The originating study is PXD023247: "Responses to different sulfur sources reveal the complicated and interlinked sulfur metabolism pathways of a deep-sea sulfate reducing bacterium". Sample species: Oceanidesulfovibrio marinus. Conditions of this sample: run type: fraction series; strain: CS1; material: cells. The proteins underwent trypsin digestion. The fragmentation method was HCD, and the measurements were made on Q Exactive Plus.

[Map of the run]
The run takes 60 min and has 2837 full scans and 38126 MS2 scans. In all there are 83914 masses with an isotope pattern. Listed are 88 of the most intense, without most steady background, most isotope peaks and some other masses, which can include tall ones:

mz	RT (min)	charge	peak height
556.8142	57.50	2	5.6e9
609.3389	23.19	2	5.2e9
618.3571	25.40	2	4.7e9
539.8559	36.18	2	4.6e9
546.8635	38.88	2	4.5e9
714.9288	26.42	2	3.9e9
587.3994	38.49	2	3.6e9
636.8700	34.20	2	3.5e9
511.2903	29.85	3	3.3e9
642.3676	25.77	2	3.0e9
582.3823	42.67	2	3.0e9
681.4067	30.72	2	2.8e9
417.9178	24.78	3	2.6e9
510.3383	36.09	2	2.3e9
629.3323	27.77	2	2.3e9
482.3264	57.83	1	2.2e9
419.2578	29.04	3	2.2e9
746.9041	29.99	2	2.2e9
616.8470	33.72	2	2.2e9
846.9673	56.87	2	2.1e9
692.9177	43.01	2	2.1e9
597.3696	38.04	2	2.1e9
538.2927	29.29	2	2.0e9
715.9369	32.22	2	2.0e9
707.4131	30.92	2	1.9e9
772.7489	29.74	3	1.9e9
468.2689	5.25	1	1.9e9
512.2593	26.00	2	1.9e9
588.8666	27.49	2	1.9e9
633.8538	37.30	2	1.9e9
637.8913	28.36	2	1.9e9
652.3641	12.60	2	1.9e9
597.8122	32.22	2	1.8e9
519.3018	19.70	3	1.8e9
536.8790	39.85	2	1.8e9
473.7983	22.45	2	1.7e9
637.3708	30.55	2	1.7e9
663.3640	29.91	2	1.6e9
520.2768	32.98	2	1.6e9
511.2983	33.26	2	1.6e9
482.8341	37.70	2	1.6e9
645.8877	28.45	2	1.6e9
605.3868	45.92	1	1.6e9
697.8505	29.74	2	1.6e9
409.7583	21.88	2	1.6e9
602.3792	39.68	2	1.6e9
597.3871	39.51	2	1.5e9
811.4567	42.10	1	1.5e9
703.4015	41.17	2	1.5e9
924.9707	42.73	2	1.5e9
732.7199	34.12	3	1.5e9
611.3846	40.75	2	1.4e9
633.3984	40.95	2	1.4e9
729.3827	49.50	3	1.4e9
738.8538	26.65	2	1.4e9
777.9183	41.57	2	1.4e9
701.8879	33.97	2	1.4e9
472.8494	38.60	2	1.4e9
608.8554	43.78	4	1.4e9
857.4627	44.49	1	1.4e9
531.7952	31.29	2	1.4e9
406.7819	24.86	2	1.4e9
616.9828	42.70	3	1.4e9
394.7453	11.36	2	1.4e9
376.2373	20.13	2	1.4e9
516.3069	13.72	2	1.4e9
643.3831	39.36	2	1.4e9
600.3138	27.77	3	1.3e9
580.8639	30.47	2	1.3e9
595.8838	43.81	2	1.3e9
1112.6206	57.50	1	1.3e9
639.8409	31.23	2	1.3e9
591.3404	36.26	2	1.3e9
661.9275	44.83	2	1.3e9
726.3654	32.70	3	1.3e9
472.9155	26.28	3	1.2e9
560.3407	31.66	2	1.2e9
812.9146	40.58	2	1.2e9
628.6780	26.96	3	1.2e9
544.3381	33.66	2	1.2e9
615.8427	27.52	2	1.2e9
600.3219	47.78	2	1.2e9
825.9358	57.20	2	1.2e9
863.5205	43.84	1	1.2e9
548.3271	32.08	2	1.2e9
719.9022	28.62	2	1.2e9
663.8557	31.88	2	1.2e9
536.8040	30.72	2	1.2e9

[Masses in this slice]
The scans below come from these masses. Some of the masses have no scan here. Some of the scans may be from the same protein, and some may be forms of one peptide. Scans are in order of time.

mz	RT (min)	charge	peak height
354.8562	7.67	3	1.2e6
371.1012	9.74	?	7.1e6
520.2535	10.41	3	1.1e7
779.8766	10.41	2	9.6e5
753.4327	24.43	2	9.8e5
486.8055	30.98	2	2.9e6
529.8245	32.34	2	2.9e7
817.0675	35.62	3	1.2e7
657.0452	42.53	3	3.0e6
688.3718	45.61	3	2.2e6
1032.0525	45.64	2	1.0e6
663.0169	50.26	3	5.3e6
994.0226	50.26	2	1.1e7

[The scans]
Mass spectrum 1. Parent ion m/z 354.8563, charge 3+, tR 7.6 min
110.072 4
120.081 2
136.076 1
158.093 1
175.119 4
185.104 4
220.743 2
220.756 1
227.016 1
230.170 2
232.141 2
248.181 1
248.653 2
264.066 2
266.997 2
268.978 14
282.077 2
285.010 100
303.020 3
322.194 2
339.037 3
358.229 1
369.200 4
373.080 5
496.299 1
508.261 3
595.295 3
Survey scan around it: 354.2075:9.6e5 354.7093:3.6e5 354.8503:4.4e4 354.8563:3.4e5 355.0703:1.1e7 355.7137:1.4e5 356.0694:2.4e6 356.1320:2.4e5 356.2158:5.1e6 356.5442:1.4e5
Fragment ions: 175.12 y1 +R, 232.14 y2 +G, 369.20 y3 +H, 185.10 y3²⁺, 508.26 b2 +[TMT6plex]-YD, 595.30 b3 +S, 158.09 y1-NH3, 110.07 imm. H, 136.08 imm. Y, 230.17 tag ion
Top candidate: [TMT6plex]-YDSVHGR
Confidence in the match: secure, 98%

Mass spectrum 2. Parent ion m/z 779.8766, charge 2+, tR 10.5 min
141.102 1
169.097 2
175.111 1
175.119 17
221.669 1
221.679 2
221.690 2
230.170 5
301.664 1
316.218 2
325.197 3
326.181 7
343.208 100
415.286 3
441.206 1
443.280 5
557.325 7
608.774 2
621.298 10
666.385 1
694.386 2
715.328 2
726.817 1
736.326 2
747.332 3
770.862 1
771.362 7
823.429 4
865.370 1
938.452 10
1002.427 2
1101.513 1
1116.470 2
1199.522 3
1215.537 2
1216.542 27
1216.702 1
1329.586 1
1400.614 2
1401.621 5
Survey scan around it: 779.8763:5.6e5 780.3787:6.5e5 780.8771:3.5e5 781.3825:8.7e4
Fragment ions: 175.12 y1 +R, 343.21 y3 +PA, 621.30 y5 +YD, 736.33 y6 +D, 865.37 y7 +E, 1002.43 y8 +H, 1116.47 y9 +N, 1215.54 y10 +V, 443.28 b2 +[TMT6plex]-NV, 557.33 b3 +N, 694.39 b4 +H, 823.43 b5 +E, 938.45 b6 +D, 1101.51 b7 +Y, 1216.54 b8 +D, 608.77 b8²⁺, 325.20 y3-H2O, 326.18 y3-NH3, 441.21 y4-NH3, 1199.52 b8-NH3, 316.22 a1, 415.29 a2, 666.39 a4, 771.36 prec-NH3²⁺, 141.10 internal PA-CO, 169.10 internal PA, 230.17 tag ion
Top candidate: [TMT6plex]-NVNHEDYDPAR
Confidence in the match: secure, 99%

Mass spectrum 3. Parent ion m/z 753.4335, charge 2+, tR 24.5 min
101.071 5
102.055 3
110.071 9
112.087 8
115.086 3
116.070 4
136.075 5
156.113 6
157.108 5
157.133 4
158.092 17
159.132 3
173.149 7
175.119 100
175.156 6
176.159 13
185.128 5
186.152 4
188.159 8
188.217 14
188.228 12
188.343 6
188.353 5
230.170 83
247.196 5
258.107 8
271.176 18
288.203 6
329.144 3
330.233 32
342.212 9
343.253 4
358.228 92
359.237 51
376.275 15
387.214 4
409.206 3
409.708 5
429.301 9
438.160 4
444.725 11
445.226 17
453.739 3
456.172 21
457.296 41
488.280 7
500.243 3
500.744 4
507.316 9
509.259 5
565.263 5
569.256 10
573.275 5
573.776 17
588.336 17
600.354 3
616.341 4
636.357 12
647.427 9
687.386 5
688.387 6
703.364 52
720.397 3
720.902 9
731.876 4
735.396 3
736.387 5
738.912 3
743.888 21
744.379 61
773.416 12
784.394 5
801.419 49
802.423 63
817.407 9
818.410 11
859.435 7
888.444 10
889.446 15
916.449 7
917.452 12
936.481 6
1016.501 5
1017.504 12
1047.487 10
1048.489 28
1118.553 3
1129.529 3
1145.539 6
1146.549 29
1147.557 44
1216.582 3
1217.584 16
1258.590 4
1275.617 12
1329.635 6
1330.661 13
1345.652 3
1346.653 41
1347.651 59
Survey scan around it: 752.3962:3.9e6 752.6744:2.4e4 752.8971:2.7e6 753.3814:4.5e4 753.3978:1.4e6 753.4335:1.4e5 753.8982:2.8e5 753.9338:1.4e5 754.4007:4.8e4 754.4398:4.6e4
Fragment ions: 376.28 y1 +K[TMT6plex], 647.43 y4 +GTI, 343.25 b1 +[TMT6plex]-L, 600.35 b3 +QE, 687.39 b4 +S, 859.44 b6 +GD, 916.45 b7 +G, 1017.50 b8 +T, 101.07 imm. Q, 102.06 imm. E, 230.17 tag ion
Top candidate: [TMT6plex]-LQESGDGTIK[TMT6plex]
Confidence in the match: probable, 90%
Another precursor seems to contribute: [TMT6plex]-QVMDNAQEALR (2+), giving 175.12 y1, 288.20 y2, 359.24 y3, 457.30 b2, 488.28 y4, 588.34 b3, 616.34 y5, 703.36 b4, 801.42 y7, 817.41 b5, 888.44 b6, 1016.50 b7, 1047.49 y9, 1145.54 b8, 1146.55 y10, 1216.58 b9

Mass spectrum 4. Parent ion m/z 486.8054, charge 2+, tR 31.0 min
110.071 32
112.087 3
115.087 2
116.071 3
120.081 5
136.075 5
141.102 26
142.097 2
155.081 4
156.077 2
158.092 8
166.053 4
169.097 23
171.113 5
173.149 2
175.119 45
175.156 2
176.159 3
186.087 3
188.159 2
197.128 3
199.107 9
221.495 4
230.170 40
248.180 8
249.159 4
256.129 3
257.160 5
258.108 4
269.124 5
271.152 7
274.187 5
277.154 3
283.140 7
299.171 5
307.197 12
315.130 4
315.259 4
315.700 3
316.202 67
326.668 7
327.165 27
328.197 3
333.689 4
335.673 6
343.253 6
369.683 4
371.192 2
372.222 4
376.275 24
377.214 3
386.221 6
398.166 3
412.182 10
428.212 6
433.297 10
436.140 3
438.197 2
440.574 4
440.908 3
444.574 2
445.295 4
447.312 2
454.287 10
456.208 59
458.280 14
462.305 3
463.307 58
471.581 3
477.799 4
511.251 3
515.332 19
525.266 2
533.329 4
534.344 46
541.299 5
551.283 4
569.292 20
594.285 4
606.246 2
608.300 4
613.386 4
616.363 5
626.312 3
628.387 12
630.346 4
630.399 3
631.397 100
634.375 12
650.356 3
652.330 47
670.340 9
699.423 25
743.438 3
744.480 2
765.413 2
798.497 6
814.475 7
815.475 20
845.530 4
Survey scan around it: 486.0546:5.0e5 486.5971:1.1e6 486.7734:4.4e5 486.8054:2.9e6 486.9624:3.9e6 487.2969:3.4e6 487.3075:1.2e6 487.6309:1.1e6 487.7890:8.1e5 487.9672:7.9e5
Fragment ions: 175.12 y1 +R, 274.19 y2 +V, 515.33 y5 +GLA, 343.25 b1 +[TMT6plex]-L, 458.28 b2 +D, 628.39 b4 +GL, 699.42 b5 +A, 798.50 b6 +V, 158.09 y1-NH3, 257.16 y2-NH3, 328.20 y3-NH3, 315.26 a1, 477.80 prec-H2O²⁺, 112.09 imm. R-NH3, 230.17 tag ion
Top candidate: [TMT6plex]-LDGLAVR
Confidence in the match: probable, 95%

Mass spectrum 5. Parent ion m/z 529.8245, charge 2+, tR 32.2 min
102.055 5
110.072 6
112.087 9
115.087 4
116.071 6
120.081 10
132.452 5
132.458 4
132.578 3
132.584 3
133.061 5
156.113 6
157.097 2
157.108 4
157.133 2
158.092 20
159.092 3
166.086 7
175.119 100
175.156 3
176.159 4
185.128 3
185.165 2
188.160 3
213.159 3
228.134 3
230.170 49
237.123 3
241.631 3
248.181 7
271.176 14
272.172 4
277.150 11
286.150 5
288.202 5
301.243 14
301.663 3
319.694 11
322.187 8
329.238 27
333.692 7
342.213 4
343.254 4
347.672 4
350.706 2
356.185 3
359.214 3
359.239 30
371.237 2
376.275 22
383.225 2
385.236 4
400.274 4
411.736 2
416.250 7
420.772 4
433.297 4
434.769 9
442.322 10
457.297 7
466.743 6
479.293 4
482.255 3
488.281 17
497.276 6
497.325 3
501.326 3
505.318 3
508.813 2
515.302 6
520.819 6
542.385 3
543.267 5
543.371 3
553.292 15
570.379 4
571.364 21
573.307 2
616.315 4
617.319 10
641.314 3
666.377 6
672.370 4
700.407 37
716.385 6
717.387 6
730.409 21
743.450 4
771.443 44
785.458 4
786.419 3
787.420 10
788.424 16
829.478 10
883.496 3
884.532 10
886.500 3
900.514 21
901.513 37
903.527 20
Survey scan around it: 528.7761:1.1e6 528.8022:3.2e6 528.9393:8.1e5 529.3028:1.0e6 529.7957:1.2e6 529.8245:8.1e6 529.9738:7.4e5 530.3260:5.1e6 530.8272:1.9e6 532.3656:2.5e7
Fragment ions: 175.12 y1 +R, 288.20 y2 +L, 359.24 y3 +A, 488.28 y4 +E, 617.32 y5 +E, 730.41 y6 +L, 329.24 b1 +[TMT6plex]-V, 442.32 b2 +L, 571.36 b3 +E, 700.41 b4 +E, 771.44 b5 +A, 884.53 b6 +L, 157.11 y1-H2O, 158.09 y1-NH3, 271.18 y2-NH3, 342.21 y3-NH3, 301.24 a1, 543.37 a3, 743.45 a5, 520.82 prec-H2O²⁺, 157.13 internal AL-CO, 185.13 internal AL, 102.06 imm. E, 112.09 imm. R-NH3, 230.17 tag ion
Top candidate: [TMT6plex]-VLEEALR
Confidence in the match: secure, 99%

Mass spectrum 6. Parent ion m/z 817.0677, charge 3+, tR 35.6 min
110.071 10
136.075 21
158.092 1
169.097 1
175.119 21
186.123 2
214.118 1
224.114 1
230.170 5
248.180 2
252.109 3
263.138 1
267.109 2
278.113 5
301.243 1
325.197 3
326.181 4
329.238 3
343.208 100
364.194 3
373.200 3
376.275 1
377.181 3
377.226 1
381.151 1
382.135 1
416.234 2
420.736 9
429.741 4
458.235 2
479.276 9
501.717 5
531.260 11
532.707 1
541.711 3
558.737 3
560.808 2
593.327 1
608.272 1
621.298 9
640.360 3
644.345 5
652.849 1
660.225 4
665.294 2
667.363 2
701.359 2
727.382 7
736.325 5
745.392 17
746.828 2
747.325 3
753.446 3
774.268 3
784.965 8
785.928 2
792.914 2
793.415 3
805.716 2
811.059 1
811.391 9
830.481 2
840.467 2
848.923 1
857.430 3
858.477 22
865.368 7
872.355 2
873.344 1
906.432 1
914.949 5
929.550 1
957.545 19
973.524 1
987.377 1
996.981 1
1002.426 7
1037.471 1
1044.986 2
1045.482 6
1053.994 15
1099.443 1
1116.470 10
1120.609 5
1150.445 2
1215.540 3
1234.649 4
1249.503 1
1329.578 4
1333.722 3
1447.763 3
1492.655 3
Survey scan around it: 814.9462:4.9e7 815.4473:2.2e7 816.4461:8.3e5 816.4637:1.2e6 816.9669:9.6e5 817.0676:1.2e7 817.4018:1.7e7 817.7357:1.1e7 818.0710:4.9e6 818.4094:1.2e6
Relative to scan 2, the neutral mass is about 890.44 Da heavier. Shared peaks include scan 2's y1, y3, y5, y6, y7, y8, y9 and y10. Moved by the same mass, divided by the ion's charge: scan 2's b2 to 1333.72 (b10 here), b3 to 1447.76 (b11 here), b8²⁺ to 1053.99 (b16²⁺ here).
Fragment ions: 175.12 y1 +R, 343.21 y3 +PA, 458.24 y4 +D, 621.30 y5 +Y, 736.33 y6 +D, 865.37 y7 +E, 1002.43 y8 +H, 501.72 y8²⁺, 1116.47 y9 +N, 558.74 y9²⁺, 1215.54 y10 +V, 608.27 y10²⁺, 1329.58 y11 +N, 665.29 y11²⁺, 1492.66 y12 +Y, 746.83 y12²⁺, 416.23 b2 +[TMT6plex]-GE, 531.26 b3 +D, 644.35 b4 +L, 745.39 b5 +T, 858.48 b6 +I, 957.55 b7 +V, 1120.61 b8 +Y, 1234.65 b9 +N, 1333.72 b10 +V, 1447.76 b11 +N, 792.91 b12²⁺ +H, 857.43 b13²⁺ +E, 914.95 b14²⁺ +D, 1053.99 b16²⁺ +YD, 158.09 y1-NH3, 325.20 y3-H2O, 326.18 y3-NH3, 1099.44 y9-NH3, 727.38 b5-H2O, 840.47 b6-H2O, 848.92 b13-NH3²⁺, 906.43 b14-NH3²⁺, 1044.99 b16-H2O²⁺, 1045.48 b16-NH3²⁺, 830.48 a6, 929.55 a7, 811.06 prec-H2O³⁺, 811.39 prec-NH3³⁺, 169.10 internal PA, 186.12 internal NV-CO, 214.12 internal NV, 224.11 internal NH-CO, 252.11 internal NH, 263.14 internal VY, 267.11 internal HE, 278.11 internal YN, 377.18 internal VYN, 381.15 internal NHE, 382.14 internal HED, 110.07 imm. H, 136.08 imm. Y, 230.17 tag ion, 747.33 y12²⁺ M+1, 793.42 b12²⁺ M+1
Top candidate: [TMT6plex]-GEDLTIVYNVNHEDYDPAR
Confidence in the match: secure, 99%

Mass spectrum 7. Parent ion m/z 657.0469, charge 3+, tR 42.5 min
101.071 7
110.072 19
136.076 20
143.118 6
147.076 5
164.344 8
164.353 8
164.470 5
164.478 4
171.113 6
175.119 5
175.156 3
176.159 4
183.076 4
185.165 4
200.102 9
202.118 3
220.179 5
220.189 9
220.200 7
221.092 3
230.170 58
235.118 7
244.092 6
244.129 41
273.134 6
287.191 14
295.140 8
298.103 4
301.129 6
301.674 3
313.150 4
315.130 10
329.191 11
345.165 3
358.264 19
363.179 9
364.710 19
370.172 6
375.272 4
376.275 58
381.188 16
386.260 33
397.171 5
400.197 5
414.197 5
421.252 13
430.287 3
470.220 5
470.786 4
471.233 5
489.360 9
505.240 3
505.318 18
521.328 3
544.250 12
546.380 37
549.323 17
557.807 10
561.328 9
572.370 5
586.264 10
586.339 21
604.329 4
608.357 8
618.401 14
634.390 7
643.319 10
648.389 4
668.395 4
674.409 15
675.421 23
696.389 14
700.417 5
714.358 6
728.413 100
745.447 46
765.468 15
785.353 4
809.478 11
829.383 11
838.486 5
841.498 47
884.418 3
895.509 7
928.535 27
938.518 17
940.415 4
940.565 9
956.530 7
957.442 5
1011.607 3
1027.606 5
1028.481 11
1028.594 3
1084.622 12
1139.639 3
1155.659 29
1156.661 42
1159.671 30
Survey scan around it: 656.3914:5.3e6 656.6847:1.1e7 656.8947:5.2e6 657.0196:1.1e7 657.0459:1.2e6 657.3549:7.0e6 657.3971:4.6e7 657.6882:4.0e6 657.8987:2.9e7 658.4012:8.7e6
Fragment ions: nothing assigned
Top candidate: unassigned
Some peaks fit a peptide that may have been co-isolated: [TMT6plex]-GVYFLEK[TMT6plex] (2+), giving 376.28 y1, 386.26 b2, 505.32 y2, 549.32 b3, 618.40 y3, 696.39 b4, 765.47 y4, 809.48 b5, 928.54 y5, 938.52 b6, 1027.61 y6

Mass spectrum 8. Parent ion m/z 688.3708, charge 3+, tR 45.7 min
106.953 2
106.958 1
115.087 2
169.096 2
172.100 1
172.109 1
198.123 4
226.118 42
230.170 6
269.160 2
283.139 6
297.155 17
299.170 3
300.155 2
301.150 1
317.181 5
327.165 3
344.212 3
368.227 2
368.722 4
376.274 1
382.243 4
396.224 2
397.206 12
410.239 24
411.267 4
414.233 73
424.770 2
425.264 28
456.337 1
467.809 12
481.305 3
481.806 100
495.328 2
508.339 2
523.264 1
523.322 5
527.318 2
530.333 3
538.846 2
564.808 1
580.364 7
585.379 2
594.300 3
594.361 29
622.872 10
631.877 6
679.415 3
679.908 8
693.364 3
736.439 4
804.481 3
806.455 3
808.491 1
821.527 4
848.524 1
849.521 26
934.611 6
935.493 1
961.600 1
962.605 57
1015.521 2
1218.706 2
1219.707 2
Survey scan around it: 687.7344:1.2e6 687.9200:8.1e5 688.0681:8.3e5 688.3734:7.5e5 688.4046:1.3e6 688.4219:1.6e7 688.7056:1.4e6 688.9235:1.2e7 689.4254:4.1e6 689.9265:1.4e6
Fragment ions: 523.26 y4, 594.30 y5 +A, 693.36 y6 +V, 806.46 y7 +L, 935.49 y8 +E, 456.34 b2 +[TMT6plex]-IL, 585.38 b3 +E, 1015.52 b7, 230.17 tag ion
Top candidate: [TMT6plex]-ILESNDNLELVAYNAR
Confidence in the match: probable, 90%

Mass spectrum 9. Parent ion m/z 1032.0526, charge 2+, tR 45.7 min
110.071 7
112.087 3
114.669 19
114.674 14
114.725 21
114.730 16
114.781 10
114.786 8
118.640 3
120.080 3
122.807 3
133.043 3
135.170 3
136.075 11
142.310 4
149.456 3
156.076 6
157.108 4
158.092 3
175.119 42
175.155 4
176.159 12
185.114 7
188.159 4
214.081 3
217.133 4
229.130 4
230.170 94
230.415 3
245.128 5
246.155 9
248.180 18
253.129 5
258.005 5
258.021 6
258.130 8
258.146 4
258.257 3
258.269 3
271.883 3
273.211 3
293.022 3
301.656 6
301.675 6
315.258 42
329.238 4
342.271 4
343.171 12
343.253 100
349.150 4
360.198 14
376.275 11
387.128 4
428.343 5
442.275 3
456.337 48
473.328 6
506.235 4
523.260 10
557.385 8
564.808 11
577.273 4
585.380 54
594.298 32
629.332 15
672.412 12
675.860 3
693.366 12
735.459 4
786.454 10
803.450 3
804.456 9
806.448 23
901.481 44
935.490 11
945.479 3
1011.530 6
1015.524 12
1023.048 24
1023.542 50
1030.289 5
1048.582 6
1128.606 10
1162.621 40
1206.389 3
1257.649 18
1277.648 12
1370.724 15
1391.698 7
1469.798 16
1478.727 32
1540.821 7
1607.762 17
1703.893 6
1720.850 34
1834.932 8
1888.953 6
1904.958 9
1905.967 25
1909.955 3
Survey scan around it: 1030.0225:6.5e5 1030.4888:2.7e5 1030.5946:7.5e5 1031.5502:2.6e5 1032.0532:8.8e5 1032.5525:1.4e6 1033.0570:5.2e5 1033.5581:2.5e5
The same neutral mass as scan 8, at another charge and at about the same time. The peaks in common include scan 8's b2, b3, b7, y4, y5, y6, y7 and y8.
Fragment ions: 175.12 y1 +R, 246.16 y2 +A, 360.20 y3 +N, 523.26 y4 +Y, 594.30 y5 +A, 693.37 y6 +V, 806.45 y7 +L, 935.49 y8 +E, 1048.58 y9 +L, 1162.62 y10 +N, 1277.65 y11 +D, 1391.70 y12 +N, 1478.73 y13 +S, 1607.76 y14 +E, 1720.85 y15 +L, 343.25 b1 +[TMT6plex]-I, 456.34 b2 +L, 585.38 b3 +E, 672.41 b4 +S, 786.45 b5 +N, 901.48 b6 +D, 1015.52 b7 +N, 1128.61 b8 +L, 1257.65 b9 +E, 1370.72 b10 +L, 1469.80 b11 +V, 1703.89 b13 +AY, 157.11 y1-H2O, 158.09 y1-NH3, 229.13 y2-NH3, 343.17 y3-NH3, 506.24 y4-NH3, 577.27 y5-NH3, 315.26 a1, 428.34 a2, 557.39 a3, 1023.05 prec-H2O²⁺, 1023.54 prec-NH3²⁺, 349.15 internal AYN, 112.09 imm. R-NH3, 136.08 imm. Y, 230.17 tag ion
Top candidate: [TMT6plex]-ILESNDNLELVAYNAR
Confidence in the match: secure, 99%

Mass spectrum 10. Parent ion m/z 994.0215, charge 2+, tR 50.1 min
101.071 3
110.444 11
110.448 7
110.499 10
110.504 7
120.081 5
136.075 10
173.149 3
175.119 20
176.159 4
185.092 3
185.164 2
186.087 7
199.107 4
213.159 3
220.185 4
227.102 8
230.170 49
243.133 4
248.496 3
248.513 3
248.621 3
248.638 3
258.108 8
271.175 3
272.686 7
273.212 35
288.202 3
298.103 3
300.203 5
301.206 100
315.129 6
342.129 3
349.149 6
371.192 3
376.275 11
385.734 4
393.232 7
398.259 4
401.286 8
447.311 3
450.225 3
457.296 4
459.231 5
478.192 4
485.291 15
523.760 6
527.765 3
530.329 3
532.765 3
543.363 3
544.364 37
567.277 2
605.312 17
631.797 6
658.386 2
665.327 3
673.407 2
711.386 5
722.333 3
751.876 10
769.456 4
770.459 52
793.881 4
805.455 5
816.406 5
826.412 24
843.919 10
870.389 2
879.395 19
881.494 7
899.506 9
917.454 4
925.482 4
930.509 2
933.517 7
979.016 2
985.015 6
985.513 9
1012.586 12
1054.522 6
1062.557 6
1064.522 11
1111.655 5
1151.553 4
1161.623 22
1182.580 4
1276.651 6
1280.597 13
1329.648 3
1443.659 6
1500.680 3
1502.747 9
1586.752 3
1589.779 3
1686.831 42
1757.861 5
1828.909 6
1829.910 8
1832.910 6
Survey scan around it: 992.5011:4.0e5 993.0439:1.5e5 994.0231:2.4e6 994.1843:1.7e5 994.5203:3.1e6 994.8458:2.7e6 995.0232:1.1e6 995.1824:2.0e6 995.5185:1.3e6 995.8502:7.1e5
Fragment ions: 175.12 y1 +R, 288.20 y2 +L, 401.29 y3 +L, 530.33 y4 +E, 658.39 y5 +Q, 805.46 y6 +F, 933.52 y7 +Q, 1062.56 y8 +E, 1161.62 y9 +V, 1276.65 y10 +D, 1502.75 y12 +PE, 751.88 y12²⁺, 1589.78 y13 +S, 1686.83 y14 +P, 843.92 y14²⁺, 301.21 b1 +[TMT6plex]-A, 398.26 b2 +P, 485.29 b3 +S, 711.39 b5 +PE, 826.41 b6 +D, 925.48 b7 +V, 1054.52 b8 +E, 1182.58 b9 +Q, 1329.65 b10 +F, 1586.75 b12 +QE, 271.18 y2-NH3, 273.21 a1, 457.30 a3, 985.02 prec-H2O²⁺, 985.51 prec-NH3²⁺, 185.09 internal PS, 199.11 internal PE-CO, 227.10 internal PE, 243.13 internal EL, 258.11 internal EQ, 342.13 internal PED, 371.19 internal QEL, 101.07 imm. Q, 120.08 imm. F, 230.17 tag ion
Top candidate: [TMT6plex]-APSPEDVEQFQELLR
Confidence in the match: secure, 99%
Another precursor seems to contribute: [TMT6plex]-YPDPNTFSEYGQELVIEPEPAK[TMT6plex] (3+), giving 376.28 y1, 447.31 y2, 544.36 y3, 605.31 b3, 673.41 y4, 770.46 y5, 816.41 b5, 899.51 y6, 917.45 b6, 1012.59 y7, 1064.52 b7, 1111.66 y8, 1151.55 b8, 1280.60 b9, 1443.66 b10, 1500.68 b11

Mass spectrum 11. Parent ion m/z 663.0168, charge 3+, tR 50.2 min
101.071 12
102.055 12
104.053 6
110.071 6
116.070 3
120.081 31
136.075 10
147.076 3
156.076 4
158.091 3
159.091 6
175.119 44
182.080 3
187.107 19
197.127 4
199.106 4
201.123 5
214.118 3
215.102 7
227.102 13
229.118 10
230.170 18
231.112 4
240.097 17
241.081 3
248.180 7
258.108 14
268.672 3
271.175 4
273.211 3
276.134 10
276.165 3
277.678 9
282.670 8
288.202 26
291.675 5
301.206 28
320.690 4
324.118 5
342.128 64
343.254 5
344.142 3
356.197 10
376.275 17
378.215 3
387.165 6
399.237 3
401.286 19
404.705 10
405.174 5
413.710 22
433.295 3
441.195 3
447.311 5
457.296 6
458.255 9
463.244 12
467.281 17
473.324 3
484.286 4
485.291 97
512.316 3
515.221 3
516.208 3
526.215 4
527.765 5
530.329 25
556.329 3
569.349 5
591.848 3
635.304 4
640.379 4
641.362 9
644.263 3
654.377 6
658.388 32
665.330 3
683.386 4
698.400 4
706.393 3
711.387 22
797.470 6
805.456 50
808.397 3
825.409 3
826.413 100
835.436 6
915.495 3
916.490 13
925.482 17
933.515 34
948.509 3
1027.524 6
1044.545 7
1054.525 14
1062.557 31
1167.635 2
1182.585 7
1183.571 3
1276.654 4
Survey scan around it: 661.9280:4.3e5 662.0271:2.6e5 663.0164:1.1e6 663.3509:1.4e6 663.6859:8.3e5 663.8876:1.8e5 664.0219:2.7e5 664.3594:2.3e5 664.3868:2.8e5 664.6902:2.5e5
The same neutral mass as scan 10, at another charge and at about the same time. Recurring here: that scan's y2, y3, y4, y5, y6, y7, y8 and y10.
Fragment ions: 175.12 y1 +R, 288.20 y2 +L, 401.29 y3 +L, 530.33 y4 +E, 658.39 y5 +Q, 805.46 y6 +F, 933.52 y7 +Q, 1062.56 y8 +E, 1276.65 y10 +DV, 301.21 b1 +[TMT6plex]-A, 485.29 b3 +PS, 711.39 b5 +PE, 826.41 b6 +D, 925.48 b7 +V, 1054.53 b8 +E, 1182.59 b9 +Q, 158.09 y1-NH3, 271.18 y2-NH3, 512.32 y4-H2O, 640.38 y5-H2O, 641.36 y5-NH3, 320.69 y5-H2O²⁺, 915.50 y7-H2O, 916.49 y7-NH3, 458.26 y7-H2O²⁺, 1044.55 y8-H2O, 467.28 b3-H2O, 808.40 b6-H2O, 273.21 a1, 457.30 a3, 187.11 internal DV-CO, 199.11 internal PE-CO, 201.12 internal VE-CO, 215.10 internal DV, 227.10 internal PE, 229.12 internal VE, 240.10 internal EQ-H2O, 258.11 internal EQ, 276.13 internal QF, 324.12 internal PED-H2O, 342.13 internal PED, 344.14 internal EDV, 387.17 internal EQF-H2O, 405.17 internal EQF, 441.20 internal PEDV, 526.22 internal PSPED, 101.07 imm. Q, 102.06 imm. E, 120.08 imm. F, 230.17 tag ion
Top candidate: [TMT6plex]-APSPEDVEQFQELLR
Confidence in the match: secure, 99%

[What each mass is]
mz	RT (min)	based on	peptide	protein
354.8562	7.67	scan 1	[TMT6plex]-YDSVHGR	gap
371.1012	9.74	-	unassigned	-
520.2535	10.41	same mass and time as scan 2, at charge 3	[TMT6plex]-NVNHEDYDPAR	gap
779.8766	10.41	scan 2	[TMT6plex]-NVNHEDYDPAR	gap
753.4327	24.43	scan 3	[TMT6plex]-LQESGDGTIK[TMT6plex]	rlmN
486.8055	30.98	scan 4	[TMT6plex]-LDGLAVR	gap
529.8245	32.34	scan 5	[TMT6plex]-VLEEALR	PAS domain S-box protein (A0ABX6NFA0)
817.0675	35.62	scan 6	[TMT6plex]-GEDLTIVYNVNHEDYDPAR	gap
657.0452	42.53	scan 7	unassigned	-
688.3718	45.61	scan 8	[TMT6plex]-ILESNDNLELVAYNAR	gap
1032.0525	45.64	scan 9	[TMT6plex]-ILESNDNLELVAYNAR	gap
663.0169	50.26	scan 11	[TMT6plex]-APSPEDVEQFQELLR	rlmN
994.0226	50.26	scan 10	[TMT6plex]-APSPEDVEQFQELLR	rlmN

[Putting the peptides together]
- Scans 1, 2, 4, 6, 8 and 9: 5 peptides of Glyceraldehyde-3-phosphate dehydrogenase (gap, A0A6P1ZG86). These scans cover residues 20-35, 47-53, 125-143 and 228-234 of its 331 residues.
- Scans 3, 10 and 11: 2 peptides of Probable dual-specificity RNA methyltransferase RlmN (rlmN, A0A6P1ZKG7). These scans cover residues 69-78 and 308-322 of its 355 residues.